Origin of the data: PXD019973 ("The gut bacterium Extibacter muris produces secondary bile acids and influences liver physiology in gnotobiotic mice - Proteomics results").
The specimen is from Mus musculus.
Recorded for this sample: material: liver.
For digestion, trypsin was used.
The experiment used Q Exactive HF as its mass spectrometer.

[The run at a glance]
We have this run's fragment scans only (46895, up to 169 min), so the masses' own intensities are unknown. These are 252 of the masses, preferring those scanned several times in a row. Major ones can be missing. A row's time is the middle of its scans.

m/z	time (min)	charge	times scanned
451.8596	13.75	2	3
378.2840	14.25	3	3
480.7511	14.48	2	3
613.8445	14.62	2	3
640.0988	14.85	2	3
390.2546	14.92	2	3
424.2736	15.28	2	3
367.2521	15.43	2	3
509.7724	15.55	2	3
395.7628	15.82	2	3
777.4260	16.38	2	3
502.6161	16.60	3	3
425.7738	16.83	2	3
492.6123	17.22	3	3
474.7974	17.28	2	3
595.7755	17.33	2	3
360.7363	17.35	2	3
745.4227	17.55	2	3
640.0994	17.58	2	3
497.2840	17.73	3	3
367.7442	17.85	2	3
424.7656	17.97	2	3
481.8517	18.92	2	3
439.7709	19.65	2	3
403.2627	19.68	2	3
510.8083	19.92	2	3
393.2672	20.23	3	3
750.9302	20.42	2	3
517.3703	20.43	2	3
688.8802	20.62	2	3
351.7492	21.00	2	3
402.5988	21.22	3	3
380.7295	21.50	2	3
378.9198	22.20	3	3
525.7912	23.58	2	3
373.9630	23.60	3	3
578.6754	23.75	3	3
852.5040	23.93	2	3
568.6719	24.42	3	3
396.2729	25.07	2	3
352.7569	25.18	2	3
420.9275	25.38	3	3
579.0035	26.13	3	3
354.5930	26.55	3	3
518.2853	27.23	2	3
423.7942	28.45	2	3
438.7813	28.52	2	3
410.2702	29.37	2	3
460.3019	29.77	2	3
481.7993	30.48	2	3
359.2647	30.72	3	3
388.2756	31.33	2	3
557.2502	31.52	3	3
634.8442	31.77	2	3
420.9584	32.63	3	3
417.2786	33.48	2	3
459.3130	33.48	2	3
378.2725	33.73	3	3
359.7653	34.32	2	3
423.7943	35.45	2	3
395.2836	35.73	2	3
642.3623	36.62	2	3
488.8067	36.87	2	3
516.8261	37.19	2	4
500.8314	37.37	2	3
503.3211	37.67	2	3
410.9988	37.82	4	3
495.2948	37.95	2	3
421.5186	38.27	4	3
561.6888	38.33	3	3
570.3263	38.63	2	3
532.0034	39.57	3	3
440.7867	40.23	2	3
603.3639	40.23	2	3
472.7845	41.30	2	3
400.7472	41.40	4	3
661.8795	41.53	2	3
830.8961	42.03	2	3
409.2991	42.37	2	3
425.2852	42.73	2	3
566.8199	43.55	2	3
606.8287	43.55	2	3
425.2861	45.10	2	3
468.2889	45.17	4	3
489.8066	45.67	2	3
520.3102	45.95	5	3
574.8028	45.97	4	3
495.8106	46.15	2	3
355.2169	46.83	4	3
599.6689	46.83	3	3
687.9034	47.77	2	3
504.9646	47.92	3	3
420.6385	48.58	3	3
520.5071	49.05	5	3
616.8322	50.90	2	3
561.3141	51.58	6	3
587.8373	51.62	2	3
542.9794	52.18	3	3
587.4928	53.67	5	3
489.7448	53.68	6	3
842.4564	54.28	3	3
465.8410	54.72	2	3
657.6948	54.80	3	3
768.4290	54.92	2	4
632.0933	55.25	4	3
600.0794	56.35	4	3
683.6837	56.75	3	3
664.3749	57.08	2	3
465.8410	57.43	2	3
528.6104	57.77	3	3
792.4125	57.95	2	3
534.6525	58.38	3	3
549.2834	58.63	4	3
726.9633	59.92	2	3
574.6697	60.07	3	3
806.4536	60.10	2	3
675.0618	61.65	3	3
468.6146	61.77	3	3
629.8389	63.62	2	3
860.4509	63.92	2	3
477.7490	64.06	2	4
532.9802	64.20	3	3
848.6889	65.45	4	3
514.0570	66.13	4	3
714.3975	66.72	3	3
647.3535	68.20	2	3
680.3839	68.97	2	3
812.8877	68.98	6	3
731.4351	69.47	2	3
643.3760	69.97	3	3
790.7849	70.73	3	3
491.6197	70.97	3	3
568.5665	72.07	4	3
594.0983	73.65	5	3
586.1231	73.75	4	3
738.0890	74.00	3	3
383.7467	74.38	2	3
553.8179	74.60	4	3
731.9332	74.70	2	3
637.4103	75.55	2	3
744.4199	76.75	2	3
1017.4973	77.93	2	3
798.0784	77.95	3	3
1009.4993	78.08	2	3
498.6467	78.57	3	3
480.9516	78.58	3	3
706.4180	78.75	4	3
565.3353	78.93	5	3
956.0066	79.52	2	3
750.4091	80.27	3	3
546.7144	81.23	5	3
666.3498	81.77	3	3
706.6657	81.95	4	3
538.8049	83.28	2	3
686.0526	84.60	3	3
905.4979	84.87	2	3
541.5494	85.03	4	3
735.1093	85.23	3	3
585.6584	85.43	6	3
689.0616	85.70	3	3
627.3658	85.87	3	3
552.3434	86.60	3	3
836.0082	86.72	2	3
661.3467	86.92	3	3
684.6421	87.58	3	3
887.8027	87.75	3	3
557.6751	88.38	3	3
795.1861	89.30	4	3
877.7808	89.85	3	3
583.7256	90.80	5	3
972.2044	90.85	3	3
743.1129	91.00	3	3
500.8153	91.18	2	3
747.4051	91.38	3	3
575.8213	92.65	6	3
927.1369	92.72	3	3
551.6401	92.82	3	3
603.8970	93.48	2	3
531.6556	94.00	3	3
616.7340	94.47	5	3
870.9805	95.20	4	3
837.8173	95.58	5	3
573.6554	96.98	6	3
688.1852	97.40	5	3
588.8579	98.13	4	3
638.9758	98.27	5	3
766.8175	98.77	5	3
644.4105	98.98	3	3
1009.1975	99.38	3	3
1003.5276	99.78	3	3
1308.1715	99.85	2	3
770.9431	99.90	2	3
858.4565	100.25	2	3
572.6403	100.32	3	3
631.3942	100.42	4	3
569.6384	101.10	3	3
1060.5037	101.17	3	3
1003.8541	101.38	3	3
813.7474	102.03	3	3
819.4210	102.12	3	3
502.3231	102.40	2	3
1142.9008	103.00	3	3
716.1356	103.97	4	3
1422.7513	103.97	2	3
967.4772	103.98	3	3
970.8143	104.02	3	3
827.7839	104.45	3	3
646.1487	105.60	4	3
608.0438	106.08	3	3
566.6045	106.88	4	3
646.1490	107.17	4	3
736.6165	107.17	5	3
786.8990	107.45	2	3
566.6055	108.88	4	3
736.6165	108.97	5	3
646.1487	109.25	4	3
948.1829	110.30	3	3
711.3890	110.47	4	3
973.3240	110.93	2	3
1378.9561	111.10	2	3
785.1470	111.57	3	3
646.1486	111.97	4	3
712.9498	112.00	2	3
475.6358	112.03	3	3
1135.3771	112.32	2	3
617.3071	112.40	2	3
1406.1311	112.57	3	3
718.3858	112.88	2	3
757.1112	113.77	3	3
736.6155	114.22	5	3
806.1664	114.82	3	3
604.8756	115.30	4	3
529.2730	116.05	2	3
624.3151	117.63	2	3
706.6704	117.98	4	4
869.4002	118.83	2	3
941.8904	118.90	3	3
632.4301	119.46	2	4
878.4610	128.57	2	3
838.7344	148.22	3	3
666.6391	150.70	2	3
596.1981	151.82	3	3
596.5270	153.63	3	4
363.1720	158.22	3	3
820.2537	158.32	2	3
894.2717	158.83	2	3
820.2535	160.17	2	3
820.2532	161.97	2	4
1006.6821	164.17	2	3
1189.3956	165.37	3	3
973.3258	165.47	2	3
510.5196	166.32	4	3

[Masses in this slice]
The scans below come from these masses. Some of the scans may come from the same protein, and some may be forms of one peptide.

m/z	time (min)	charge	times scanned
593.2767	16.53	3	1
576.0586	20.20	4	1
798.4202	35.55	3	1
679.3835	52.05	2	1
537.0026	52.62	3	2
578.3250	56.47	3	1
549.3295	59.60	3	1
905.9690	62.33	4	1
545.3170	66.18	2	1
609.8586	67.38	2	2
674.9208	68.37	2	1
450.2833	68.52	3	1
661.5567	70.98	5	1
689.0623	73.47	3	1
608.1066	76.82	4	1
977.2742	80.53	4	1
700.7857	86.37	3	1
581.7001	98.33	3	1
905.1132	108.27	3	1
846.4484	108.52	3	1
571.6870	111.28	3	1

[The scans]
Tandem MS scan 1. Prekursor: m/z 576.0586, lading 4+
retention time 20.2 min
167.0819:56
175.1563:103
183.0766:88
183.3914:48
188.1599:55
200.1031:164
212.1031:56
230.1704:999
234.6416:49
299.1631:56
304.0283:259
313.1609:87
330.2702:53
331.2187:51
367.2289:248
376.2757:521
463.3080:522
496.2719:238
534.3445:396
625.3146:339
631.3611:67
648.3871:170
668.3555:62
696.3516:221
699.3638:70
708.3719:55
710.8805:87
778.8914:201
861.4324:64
Call: [+229.1629]-HEEAPGHRPTTNPNASK[+229.1629] - 0.99
Peak annotations:
- y(1)+, 376.2757
- y(2)+, 463.3080
- y(3)+, 534.3445
- y(4)+, 648.3871
- b(1)+, 367.2289
- b(2)+, 496.2719
- b(3)+, 625.3146
- b(3)++, 313.1609
- b(4)+, 696.3516
- b(12)++, 778.8914
- y(4)-NH3+, 631.3611
- a(4)+, 668.3555
- int. NP, 212.1031
- intact tag, 230.1704

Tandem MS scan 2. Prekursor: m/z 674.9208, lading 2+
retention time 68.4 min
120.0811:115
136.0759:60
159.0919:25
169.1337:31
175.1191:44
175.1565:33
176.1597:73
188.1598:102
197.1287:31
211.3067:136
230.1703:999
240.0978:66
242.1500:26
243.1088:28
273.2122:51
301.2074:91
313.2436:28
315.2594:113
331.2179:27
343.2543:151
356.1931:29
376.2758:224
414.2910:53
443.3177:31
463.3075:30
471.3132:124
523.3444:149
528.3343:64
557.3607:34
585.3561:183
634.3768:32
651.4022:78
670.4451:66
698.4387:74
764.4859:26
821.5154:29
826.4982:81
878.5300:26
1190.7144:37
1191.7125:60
Call: [+229.1629]-LQNIQFK[+229.1629] - 0.99
Peak annotations:
- y(1)+, 376.2758
- y(2)+, 523.3444
- y(3)+, 651.4022
- y(4)+, 764.4859
- y(5)+, 878.5300
- b(1)+, 343.2543
- b(2)+, 471.3132
- b(3)+, 585.3561
- b(4)+, 698.4387
- b(5)+, 826.4982
- y(3)-NH3+, 634.3768
- a(1)+, 315.2594
- a(2)+, 443.3177
- a(3)+, 557.3607
- a(4)+, 670.4451
- int. QNI, 356.1931
- immonium F, 120.0811
- intact tag, 230.1703

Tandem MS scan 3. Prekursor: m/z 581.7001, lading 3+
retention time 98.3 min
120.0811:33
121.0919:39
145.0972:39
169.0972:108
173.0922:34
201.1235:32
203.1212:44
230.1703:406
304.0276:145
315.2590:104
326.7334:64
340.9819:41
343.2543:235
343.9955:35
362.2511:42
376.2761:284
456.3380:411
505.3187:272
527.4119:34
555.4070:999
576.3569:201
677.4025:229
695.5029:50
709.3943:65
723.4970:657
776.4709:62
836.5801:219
Call: [+229.1629]-ILVPALMVTAEK[+229.1629] - 0.99
Peak annotations:
- y(1)+, 376.2761
- y(2)+, 505.3187
- y(3)+, 576.3569
- y(4)+, 677.4025
- y(5)+, 776.4709
- b(1)+, 343.2543
- b(2)+, 456.3380
- b(3)+, 555.4070
- b(5)+, 723.4970
- b(6)+, 836.5801
- a(1)+, 315.2590
- a(3)+, 527.4119
- a(5)+, 695.5029
- int. TA-CO, 145.0972
- int. PA, 169.0972
- int. TA, 173.0922
- int. VT, 201.1235
- intact tag, 230.1703

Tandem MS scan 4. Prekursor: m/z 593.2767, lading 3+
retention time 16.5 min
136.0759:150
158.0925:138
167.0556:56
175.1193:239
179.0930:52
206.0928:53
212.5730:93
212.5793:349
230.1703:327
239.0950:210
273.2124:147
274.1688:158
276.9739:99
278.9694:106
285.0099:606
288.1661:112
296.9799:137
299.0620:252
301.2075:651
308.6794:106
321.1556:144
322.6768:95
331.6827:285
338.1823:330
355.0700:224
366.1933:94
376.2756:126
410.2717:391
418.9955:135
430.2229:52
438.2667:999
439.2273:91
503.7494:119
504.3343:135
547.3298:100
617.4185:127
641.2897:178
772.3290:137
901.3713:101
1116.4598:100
Call: [+229.1629]-AHHSSQEMSSEYR - 0.99
Peak annotations:
- y(1)+, 175.1193
- y(2)+, 338.1823
- y(5)+, 641.2897
- y(6)+, 772.3290
- y(7)+, 901.3713
- y(9)+, 1116.4598
- b(1)+, 301.2075
- b(2)+, 438.2667
- b(3)++, 288.1661
- b(4)++, 331.6827
- b(6)++, 439.2273
- b(7)++, 503.7494
- y(1)-NH3+, 158.0925
- y(2)-NH3+, 321.1556
- b(4)-H2O++, 322.6768
- b(5)-H2O++, 366.1933
- b(6)-H2O++, 430.2229
- a(1)+, 273.2124
- a(2)+, 410.2717
- a(3)+, 547.3298
- immonium Y, 136.0759
- intact tag, 230.1703

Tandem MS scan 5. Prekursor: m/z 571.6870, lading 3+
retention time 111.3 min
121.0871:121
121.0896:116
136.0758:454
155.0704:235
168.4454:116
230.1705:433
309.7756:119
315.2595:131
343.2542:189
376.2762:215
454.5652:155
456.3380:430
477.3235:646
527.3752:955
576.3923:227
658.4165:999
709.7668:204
Call: no peptide assigned

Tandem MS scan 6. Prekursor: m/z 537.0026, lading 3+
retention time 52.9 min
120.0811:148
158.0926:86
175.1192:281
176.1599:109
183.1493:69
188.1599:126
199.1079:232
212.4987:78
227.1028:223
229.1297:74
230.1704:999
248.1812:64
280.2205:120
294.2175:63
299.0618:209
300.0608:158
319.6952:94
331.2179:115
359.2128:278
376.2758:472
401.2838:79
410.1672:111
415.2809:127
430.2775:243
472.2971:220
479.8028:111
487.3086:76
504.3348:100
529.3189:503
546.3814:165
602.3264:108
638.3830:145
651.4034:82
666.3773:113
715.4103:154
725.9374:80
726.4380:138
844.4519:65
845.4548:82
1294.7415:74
Call: [+229.1629]-K[+229.1629]LEEFQK[+229.1629] - 0.70; else [+229.1629]-ELK[+229.1629]EFQK[+229.1629] - 0.30
Peak annotations (best match):
- y(1)+, 376.2758
- y(2)+, 504.3348
- y(3)+, 651.4034
- b(1)++, 294.2175
- b(3)++, 415.2809
- b(4)++, 479.8028
- y(2)-NH3+, 487.3086
- immonium F, 120.0811
- intact tag, 230.1704

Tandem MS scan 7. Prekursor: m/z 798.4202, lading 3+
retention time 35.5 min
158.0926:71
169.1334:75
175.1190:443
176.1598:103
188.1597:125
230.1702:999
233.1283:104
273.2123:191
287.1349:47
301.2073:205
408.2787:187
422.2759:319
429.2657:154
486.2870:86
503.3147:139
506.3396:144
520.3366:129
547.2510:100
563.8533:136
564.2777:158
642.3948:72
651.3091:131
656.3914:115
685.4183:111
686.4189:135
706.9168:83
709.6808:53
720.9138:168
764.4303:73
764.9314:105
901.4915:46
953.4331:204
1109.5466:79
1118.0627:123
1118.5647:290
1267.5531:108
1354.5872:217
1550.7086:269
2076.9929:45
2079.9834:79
Call: [+229.1629]-AQGK[+229.1629]PVSGQESSQSPYER - 0.99
Peak annotations:
- y(1)+, 175.1190
- y(4)+, 564.2777
- y(5)+, 651.3091
- y(8)+, 953.4331
- y(11)+, 1267.5531
- y(12)+, 1354.5872
- y(14)+, 1550.7086
- b(1)+, 301.2073
- b(2)+, 429.2657
- b(3)+, 486.2870
- b(4)++, 422.2759
- b(6)++, 520.3366
- b(7)++, 563.8533
- b(9)++, 656.3914
- b(10)++, 720.9138
- b(11)++, 764.4303
- y(1)-NH3+, 158.0926
- y(2)-NH3+, 287.1349
- y(4)-NH3+, 547.2510
- a(1)+, 273.2123
- intact tag, 230.1702
- b(11)++ iso1, 764.9314

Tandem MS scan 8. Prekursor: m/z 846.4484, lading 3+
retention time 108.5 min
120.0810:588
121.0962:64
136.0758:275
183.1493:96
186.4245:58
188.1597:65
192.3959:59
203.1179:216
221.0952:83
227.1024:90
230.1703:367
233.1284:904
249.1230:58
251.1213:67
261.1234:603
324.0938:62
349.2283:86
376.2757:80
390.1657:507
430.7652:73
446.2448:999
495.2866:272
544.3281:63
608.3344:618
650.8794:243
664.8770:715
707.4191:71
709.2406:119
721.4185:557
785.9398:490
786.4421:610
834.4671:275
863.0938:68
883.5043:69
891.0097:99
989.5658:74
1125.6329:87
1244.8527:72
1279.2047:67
Call: [+229.1629]-TN[+0.9840]GK[+229.1629]EPELLEPIPYEFMA - 0.98
Peak annotations:
- y(2)+, 221.0952
- b(2)+, 446.2448
- b(4)++, 430.7652
- b(5)+, 989.5658
- b(5)++, 495.2866
- b(7)++, 608.3344
- b(8)++, 664.8770
- b(9)++, 721.4185
- b(10)++, 785.9398
- b(11)++, 834.4671
- b(12)++, 891.0097
- int. EP, 227.1024
- int. PY-CO, 233.1284
- int. PY, 261.1234
- int. PYE, 390.1657
- int. GK[+229.1629]E, 544.3281
- immonium F, 120.0810
- immonium Y, 136.0758
- intact tag, 230.1703
- b(10)++ iso1, 786.4421

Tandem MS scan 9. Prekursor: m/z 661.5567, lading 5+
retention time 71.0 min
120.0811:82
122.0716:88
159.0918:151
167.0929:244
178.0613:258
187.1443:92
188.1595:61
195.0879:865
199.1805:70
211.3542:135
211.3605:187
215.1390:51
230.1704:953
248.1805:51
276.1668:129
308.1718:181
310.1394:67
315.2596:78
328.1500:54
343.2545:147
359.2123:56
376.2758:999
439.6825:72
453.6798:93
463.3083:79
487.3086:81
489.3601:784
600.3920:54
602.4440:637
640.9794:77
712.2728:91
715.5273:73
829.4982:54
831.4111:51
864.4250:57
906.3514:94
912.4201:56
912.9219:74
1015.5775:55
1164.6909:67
Call: GHIEDC[+57.0215]GHWTQIEK[+229.1629]PTEVNQILIK[+229.1629] - 0.90
Peak annotations:
- y(1)+, 376.2758
- y(2)+, 489.3601
- y(3)+, 602.4440
- y(4)+, 715.5273
- b(2)+, 195.0879
- b(3)+, 308.1718
- b(6)+, 712.2728
- b(8)+, 906.3514
- b(8)++, 453.6798
- b(14)+++, 640.9794
- a(2)+, 167.0929
- int. PTE-H2O, 310.1394
- int. PTE, 328.1500
- int. EK[+229.1629], 487.3086
- int. IEK[+229.1629], 600.3920
- immonium W, 159.0918
- intact tag, 230.1704

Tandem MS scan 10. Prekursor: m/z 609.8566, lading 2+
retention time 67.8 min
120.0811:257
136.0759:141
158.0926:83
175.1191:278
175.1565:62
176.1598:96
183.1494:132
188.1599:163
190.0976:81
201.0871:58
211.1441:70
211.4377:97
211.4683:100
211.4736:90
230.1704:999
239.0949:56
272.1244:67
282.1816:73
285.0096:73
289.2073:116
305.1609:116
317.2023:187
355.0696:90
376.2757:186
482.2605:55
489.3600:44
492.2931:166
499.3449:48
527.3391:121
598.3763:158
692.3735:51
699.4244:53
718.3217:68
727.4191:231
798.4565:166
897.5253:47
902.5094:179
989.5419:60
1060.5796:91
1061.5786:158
Call: [+229.1629]-SPIAEAVFR - 0.99
Peak annotations:
- y(1)+, 175.1191
- y(4)+, 492.2931
- y(6)+, 692.3735
- y(8)+, 902.5094
- b(1)+, 317.2023
- b(3)+, 527.3391
- b(4)+, 598.3763
- b(5)+, 727.4191
- b(6)+, 798.4565
- b(7)+, 897.5253
- y(1)-NH3+, 158.0926
- y(2)-NH3+, 305.1609
- a(1)+, 289.2073
- a(3)+, 499.3449
- a(5)+, 699.4244
- int. PI-CO, 183.1494
- int. AE, 201.0871
- int. PI, 211.1441
- int. AEA, 272.1244
- int. PIA, 282.1816
- int. PIAEA, 482.2605
- immonium F, 120.0811
- intact tag, 230.1704

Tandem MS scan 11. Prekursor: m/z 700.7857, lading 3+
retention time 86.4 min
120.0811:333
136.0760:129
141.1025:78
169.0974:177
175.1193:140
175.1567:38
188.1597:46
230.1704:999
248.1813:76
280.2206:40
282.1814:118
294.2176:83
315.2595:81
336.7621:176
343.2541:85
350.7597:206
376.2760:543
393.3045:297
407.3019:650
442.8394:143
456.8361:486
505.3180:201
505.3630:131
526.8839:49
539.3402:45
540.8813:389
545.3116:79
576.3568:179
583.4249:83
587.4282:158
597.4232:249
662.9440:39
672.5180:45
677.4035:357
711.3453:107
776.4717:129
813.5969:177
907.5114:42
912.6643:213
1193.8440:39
Relative to scan 3, the neutral mass is about 357.26 Da heavier. Recurring here: that scan's y(1)+, y(2)+, y(3)+, y(4)+ and y(5)+. Shifted by that mass: scan 3's b(2)+ to 813.5969 (b(3)+ here), b(3)+ to 912.6643 (b(4)+ here), b(6)+ to 1193.8440 (b(7)+ here).
Call: [+229.1629]-K[+229.1629]ILVPALMVTAEK[+229.1629] - 0.99
Peak annotations:
- y(1)+, 376.2760
- y(2)+, 505.3180
- y(3)+, 576.3568
- y(4)+, 677.4035
- y(5)+, 776.4717
- y(6)+, 907.5114
- b(1)+, 587.4282
- b(1)++, 294.2176
- b(2)++, 350.7597
- b(3)+, 813.5969
- b(3)++, 407.3019
- b(4)+, 912.6643
- b(4)++, 456.8361
- b(5)++, 505.3630
- b(6)++, 540.8813
- b(7)+, 1193.8440
- b(7)++, 597.4232
- b(8)++, 662.9440
- a(2)+, 672.5180
- int. PA-CO, 141.1025
- int. PA, 169.0974
- int. PAL, 282.1814
- intact tag, 230.1704

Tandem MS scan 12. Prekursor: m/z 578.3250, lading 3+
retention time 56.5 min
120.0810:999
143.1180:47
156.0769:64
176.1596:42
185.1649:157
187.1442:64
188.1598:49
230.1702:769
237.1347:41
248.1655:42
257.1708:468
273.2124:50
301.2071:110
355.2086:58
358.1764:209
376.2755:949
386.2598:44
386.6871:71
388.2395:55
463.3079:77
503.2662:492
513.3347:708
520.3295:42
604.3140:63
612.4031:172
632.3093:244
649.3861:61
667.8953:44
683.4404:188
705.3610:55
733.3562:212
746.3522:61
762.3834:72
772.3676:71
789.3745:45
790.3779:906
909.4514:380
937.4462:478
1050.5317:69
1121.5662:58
Call: [+229.1629]-ASDETGFIAVHK[+229.1629] - 0.99
Peak annotations:
- y(1)+, 376.2755
- y(2)+, 513.3347
- y(2)++, 257.1708
- y(3)+, 612.4031
- y(4)+, 683.4404
- b(1)+, 301.2071
- b(2)+, 388.2395
- b(3)+, 503.2662
- b(4)+, 632.3093
- b(5)+, 733.3562
- b(6)+, 790.3779
- b(7)+, 937.4462
- b(8)+, 1050.5317
- b(9)+, 1121.5662
- b(6)-H2O+, 772.3676
- a(1)+, 273.2124
- a(4)+, 604.3140
- a(5)+, 705.3610
- a(6)+, 762.3834
- a(7)+, 909.4514
- int. VH, 237.1347
- immonium F, 120.0810
- intact tag, 230.1702

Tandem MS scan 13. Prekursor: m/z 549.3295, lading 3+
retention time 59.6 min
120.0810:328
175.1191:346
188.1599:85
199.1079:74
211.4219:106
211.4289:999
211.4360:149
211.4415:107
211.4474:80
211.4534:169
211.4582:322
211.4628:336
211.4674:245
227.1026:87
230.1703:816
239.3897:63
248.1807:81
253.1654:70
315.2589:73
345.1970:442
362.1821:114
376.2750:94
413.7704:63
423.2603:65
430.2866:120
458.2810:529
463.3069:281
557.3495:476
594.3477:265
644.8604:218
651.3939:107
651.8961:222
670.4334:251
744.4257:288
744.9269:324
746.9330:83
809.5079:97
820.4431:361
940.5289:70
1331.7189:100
Call: [+229.1629]-DIVLRPEMSK[+229.1629] - 0.99
Peak annotations:
- y(1)+, 376.2750
- y(2)+, 463.3069
- y(3)+, 594.3477
- y(5)+, 820.4431
- y(9)++, 651.3939
- b(1)+, 345.1970
- b(2)+, 458.2810
- b(3)+, 557.3495
- b(4)+, 670.4334
- b(5)++, 413.7704
- b(5)-NH3+, 809.5079
- a(2)+, 430.2866
- intact tag, 230.1703

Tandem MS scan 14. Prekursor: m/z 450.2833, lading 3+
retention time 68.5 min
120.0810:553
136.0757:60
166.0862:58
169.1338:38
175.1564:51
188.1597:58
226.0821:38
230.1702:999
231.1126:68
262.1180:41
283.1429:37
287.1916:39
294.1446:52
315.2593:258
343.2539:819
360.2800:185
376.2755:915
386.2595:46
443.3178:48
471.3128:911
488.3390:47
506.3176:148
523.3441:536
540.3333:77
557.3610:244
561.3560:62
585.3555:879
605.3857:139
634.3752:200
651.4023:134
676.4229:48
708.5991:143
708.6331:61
The same neutral mass as scan 2, at another charge and at about the same time. Shared peaks include scan 2's b(1)+, b(2)+, b(3)+, y(1)+, y(2)+ and y(3)+.
Call: [+229.1629]-LQNIQFK[+229.1629] - 0.98
Peak annotations:
- y(1)+, 376.2755
- y(2)+, 523.3441
- y(3)+, 651.4023
- b(1)+, 343.2539
- b(2)+, 471.3128
- b(3)+, 585.3555
- y(2)-NH3+, 506.3176
- y(3)-NH3+, 634.3752
- a(1)+, 315.2593
- a(2)+, 443.3178
- a(3)+, 557.3610
- immonium F, 120.0810
- intact tag, 230.1702

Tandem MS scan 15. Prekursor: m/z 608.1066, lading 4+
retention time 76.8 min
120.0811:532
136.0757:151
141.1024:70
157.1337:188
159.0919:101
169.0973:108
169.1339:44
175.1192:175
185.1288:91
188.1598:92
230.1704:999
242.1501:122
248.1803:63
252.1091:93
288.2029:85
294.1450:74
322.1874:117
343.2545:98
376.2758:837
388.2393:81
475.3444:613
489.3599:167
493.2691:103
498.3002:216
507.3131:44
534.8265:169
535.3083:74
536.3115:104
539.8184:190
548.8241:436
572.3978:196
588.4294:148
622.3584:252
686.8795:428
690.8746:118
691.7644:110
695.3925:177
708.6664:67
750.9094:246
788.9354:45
Call: [+229.1629]-K[+229.1629]FSSSTFEQVNQLVK[+229.1629] - 0.99
Peak annotations:
- y(1)+, 376.2758
- y(2)+, 475.3444
- y(3)+, 588.4294
- b(5)++, 498.3002
- b(6)++, 548.8241
- b(7)++, 622.3584
- b(8)++, 686.8795
- b(9)++, 750.9094
- b(6)-H2O++, 539.8184
- int. QL, 242.1501
- immonium F, 120.0811
- intact tag, 230.1704

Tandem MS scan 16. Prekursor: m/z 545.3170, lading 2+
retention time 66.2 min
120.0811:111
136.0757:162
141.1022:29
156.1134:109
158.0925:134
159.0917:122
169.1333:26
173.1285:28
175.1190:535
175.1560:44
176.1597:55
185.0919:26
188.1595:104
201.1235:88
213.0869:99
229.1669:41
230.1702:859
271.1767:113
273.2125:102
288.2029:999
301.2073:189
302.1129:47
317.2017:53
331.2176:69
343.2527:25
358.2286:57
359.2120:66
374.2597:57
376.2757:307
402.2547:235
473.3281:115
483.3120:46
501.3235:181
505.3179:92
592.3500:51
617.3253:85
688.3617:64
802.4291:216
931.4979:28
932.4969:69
Call: [+229.1629]-ATVWDLR - 0.65
Peak annotations:
- y(1)+, 175.1190
- y(2)+, 288.2029
- b(1)+, 301.2073
- b(2)+, 402.2547
- b(3)+, 501.3235
- b(5)+, 802.4291
- y(1)-NH3+, 158.0925
- y(2)-NH3+, 271.1767
- b(3)-H2O+, 483.3120
- a(1)+, 273.2125
- a(2)+, 374.2597
- a(3)+, 473.3281
- int. TV-CO, 173.1285
- int. TV, 201.1235
- int. WD, 302.1129
- immonium W, 159.0917
- intact tag, 230.1702

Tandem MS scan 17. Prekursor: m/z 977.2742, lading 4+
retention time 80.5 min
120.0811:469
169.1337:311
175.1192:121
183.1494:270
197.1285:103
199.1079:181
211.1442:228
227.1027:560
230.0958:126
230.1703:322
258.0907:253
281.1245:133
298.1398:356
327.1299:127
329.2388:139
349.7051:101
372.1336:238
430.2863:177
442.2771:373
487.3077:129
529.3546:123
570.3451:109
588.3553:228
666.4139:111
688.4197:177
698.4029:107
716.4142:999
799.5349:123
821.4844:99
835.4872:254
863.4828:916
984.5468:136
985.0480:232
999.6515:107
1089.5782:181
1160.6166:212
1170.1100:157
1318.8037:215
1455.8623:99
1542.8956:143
Call: [+229.1629]-VTGTQFPEAPLPVPC[+57.0215]NPNDVSHGYVTVK[+229.1629]PGIR selected as M+1 - 0.85
Peak annotations:
- y(1)+, 175.1192
- y(4)+, 442.2771
- y(5)+, 799.5349
- y(7)+, 999.6515
- y(10)+, 1318.8037
- y(11)+, 1455.8623
- y(12)+, 1542.8956
- y(13)++, 821.4844
- y(16)++, 984.5468
- y(19)++, 1170.1100
- b(1)+, 329.2388
- b(2)+, 430.2863
- b(3)+, 487.3077
- b(4)+, 588.3553
- b(5)+, 716.4142
- b(6)+, 863.4828
- b(8)+, 1089.5782
- b(9)+, 1160.6166
- b(4)-H2O+, 570.3451
- b(5)-H2O+, 698.4029
- a(5)+, 688.4197
- a(6)+, 835.4872
- int. PV-CO, 169.1337
- int. PL-CO, 183.1494
- int. PV, 197.1285
- int. PE-CO, 199.1079
- int. PL, 211.1442
- int. PE, 227.1027
- int. PC[+57.0215]-CO, 230.0958
- int. PC[+57.0215], 258.0907
- int. PEA, 298.1398
- int. PND, 327.1299
- int. PC[+57.0215]N, 372.1336
- immonium F, 120.0811
- intact tag, 230.1703
- y(16)++ iso1, 985.0480

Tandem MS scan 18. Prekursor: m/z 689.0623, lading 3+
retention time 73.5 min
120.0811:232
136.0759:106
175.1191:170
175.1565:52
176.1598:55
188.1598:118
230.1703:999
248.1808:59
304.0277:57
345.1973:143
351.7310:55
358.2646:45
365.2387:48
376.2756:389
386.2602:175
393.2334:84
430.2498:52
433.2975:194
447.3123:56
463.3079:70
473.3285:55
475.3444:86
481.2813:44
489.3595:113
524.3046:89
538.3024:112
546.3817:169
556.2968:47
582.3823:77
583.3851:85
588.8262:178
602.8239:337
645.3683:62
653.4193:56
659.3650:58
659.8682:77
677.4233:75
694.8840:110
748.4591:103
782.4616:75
Call: [+229.1629]-DK[+229.1629]VC[+57.0215]NELAMLGK[+229.1629] - 0.99
Peak annotations:
- y(1)+, 376.2756
- y(2)+, 433.2975
- y(3)+, 546.3817
- y(4)+, 677.4233
- y(5)+, 748.4591
- b(1)+, 345.1973
- b(2)++, 351.7310
- b(4)++, 481.2813
- b(5)++, 538.3024
- b(6)++, 602.8239
- b(7)++, 659.3650
- b(8)++, 694.8840
- y(1)-H2O+, 358.2646
- intact tag, 230.1703
- b(7)++ iso1, 659.8682

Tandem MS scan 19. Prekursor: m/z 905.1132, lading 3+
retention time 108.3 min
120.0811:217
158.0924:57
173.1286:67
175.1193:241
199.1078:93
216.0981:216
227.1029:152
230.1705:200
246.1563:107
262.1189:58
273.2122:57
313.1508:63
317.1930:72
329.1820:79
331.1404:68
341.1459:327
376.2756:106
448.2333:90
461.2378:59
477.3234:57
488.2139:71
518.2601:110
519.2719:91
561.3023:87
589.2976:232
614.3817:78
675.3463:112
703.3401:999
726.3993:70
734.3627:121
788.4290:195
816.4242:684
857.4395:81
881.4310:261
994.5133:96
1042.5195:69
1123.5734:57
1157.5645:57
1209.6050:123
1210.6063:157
Call: [+229.1629]-AC[+57.0215]GANLPEN[+0.9840]FSISQIFSQAMAAR - 0.95
Peak annotations:
- y(1)+, 175.1193
- y(2)+, 246.1563
- y(3)+, 317.1930
- y(4)+, 448.2333
- y(5)+, 519.2719
- y(7)+, 734.3627
- y(8)+, 881.4310
- y(9)+, 994.5133
- y(11)+, 1209.6050
- b(2)+, 461.2378
- b(3)+, 518.2601
- b(4)+, 589.2976
- b(5)+, 703.3401
- b(6)+, 816.4242
- b(8)+, 1042.5195
- y(1)-NH3+, 158.0924
- a(1)+, 273.2122
- a(4)+, 561.3023
- a(5)+, 675.3463
- a(6)+, 788.4290
- int. PE-CO, 199.1078
- int. SQ, 216.0981
- int. PE, 227.1029
- int. ISQ, 329.1820
- immonium F, 120.0811
- intact tag, 230.1705
- y(11)+ iso1, 1210.6063

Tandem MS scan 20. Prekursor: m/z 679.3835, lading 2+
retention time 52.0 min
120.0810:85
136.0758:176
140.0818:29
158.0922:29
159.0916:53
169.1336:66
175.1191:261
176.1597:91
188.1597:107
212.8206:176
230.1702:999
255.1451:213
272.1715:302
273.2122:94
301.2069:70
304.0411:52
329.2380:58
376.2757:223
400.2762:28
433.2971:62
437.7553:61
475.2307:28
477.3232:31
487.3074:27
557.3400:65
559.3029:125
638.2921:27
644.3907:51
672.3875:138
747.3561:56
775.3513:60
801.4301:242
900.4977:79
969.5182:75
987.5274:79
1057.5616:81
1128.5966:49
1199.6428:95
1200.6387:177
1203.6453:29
Call: [+229.1629]-AGGGSIEVSVPR - 0.99
Peak annotations:
- y(1)+, 175.1191
- y(2)+, 272.1715
- y(5)+, 557.3400
- y(11)+, 1057.5616
- b(1)+, 301.2069
- b(5)+, 559.3029
- b(6)+, 672.3875
- b(7)+, 801.4301
- b(8)+, 900.4977
- b(9)+, 987.5274
- y(1)-NH3+, 158.0922
- y(2)-NH3+, 255.1451
- b(9)-H2O+, 969.5182
- a(1)+, 273.2122
- a(6)+, 644.3907
- intact tag, 230.1702

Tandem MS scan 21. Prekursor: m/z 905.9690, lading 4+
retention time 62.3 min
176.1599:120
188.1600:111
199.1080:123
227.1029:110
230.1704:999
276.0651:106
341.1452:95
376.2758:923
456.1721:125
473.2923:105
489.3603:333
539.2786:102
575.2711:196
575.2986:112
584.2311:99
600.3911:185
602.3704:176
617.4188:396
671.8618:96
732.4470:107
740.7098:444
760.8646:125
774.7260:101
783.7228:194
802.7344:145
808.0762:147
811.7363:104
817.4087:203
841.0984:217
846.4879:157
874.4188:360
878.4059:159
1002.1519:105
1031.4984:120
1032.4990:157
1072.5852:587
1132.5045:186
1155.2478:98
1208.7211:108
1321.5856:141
Call: [+229.1629]-GSSNTSDRDLAGELDK[+229.1629]DETVPENDQIK[+229.1629] - 0.99
Peak annotations:
- y(1)+, 376.2758
- y(2)+, 489.3603
- y(3)+, 617.4188
- y(4)+, 732.4470
- y(5)+, 846.4879
- y(7)+, 1072.5852
- b(4)+, 575.2986
- b(7)+, 878.4059
- b(9)++, 575.2711
- b(15)++, 874.4188
- b(17)+++, 740.7098
- b(18)+++, 783.7228
- b(19)+++, 817.4087
- b(24)+++, 1002.1519
- y(3)-NH3+, 600.3911
- b(9)-NH3+, 1132.5045
- int. PE-CO, 199.1080
- int. PE, 227.1029
- int. PEN, 341.1452
- int. PEND, 456.1721
- int. DK[+229.1629], 473.2923
- int. PENDQ, 584.2311
- intact tag, 230.1704

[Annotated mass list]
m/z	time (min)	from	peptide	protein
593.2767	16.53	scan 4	[+229.1629]-AHHSSQEMSSEYR	Pcyt2
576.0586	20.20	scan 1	[+229.1629]-HEEAPGHRPTTNPNASK[+229.1629]	Csrp1
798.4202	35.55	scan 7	[+229.1629]-AQGK[+229.1629]PVSGQESSQSPYER	Sec31a
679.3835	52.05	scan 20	[+229.1629]-AGGGSIEVSVPR	Fubp3
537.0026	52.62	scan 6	[+229.1629]-K[+229.1629]LEEFQK[+229.1629] (uncertain)	Shtn1, if the peptide is right
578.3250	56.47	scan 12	[+229.1629]-ASDETGFIAVHK[+229.1629]	Ephx2
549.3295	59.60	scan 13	[+229.1629]-DIVLRPEMSK[+229.1629]	Ephx2
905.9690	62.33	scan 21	[+229.1629]-GSSNTSDRDLAGELDK[+229.1629]DETVPENDQIK[+229.1629]	Akap1
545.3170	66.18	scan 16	[+229.1629]-ATVWDLR (uncertain)	Sec31a, if the peptide is right
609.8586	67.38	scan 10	[+229.1629]-SPIAEAVFR	Acp1
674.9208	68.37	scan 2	[+229.1629]-LQNIQFK[+229.1629]	Acads
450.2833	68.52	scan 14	[+229.1629]-LQNIQFK[+229.1629]	Acads
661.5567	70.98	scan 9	GHIEDC[+57.0215]GHWTQIEK[+229.1629]PTEVNQILIK[+229.1629]	Ephx2
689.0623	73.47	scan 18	[+229.1629]-DK[+229.1629]VC[+57.0215]NELAMLGK[+229.1629]	Gc
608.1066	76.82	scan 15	[+229.1629]-K[+229.1629]FSSSTFEQVNQLVK[+229.1629]	Gc
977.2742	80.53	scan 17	[+229.1629]-VTGTQFPEAPLPVPC[+57.0215]NPNDVSHGYVTVK[+229.1629]PGIR selected as M+1	Ephx2
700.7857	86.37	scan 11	[+229.1629]-K[+229.1629]ILVPALMVTAEK[+229.1629]	Ephx2
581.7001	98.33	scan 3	[+229.1629]-ILVPALMVTAEK[+229.1629]	Ephx2
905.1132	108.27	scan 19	[+229.1629]-AC[+57.0215]GANLPEN[+0.9840]FSISQIFSQAMAAR	Ephx2
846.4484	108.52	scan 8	[+229.1629]-TN[+0.9840]GK[+229.1629]EPELLEPIPYEFMA	Rpl21
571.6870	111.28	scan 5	unknown	-

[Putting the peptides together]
- Scans 3, 9, 11, 12, 13, 17 and 19: 7 peptides of Bifunctional epoxide hydrolase 2 (Ephx2, P34914). These scans cover residues 77-99, 216-247, 409-420, 482-504 and 516-539 of its 554 residues.
- Scans 15 and 18: 2 peptides of Vitamin D-binding protein (Gc, P21614). These scans cover residues 26-37 and 51-65 of its 476 residues.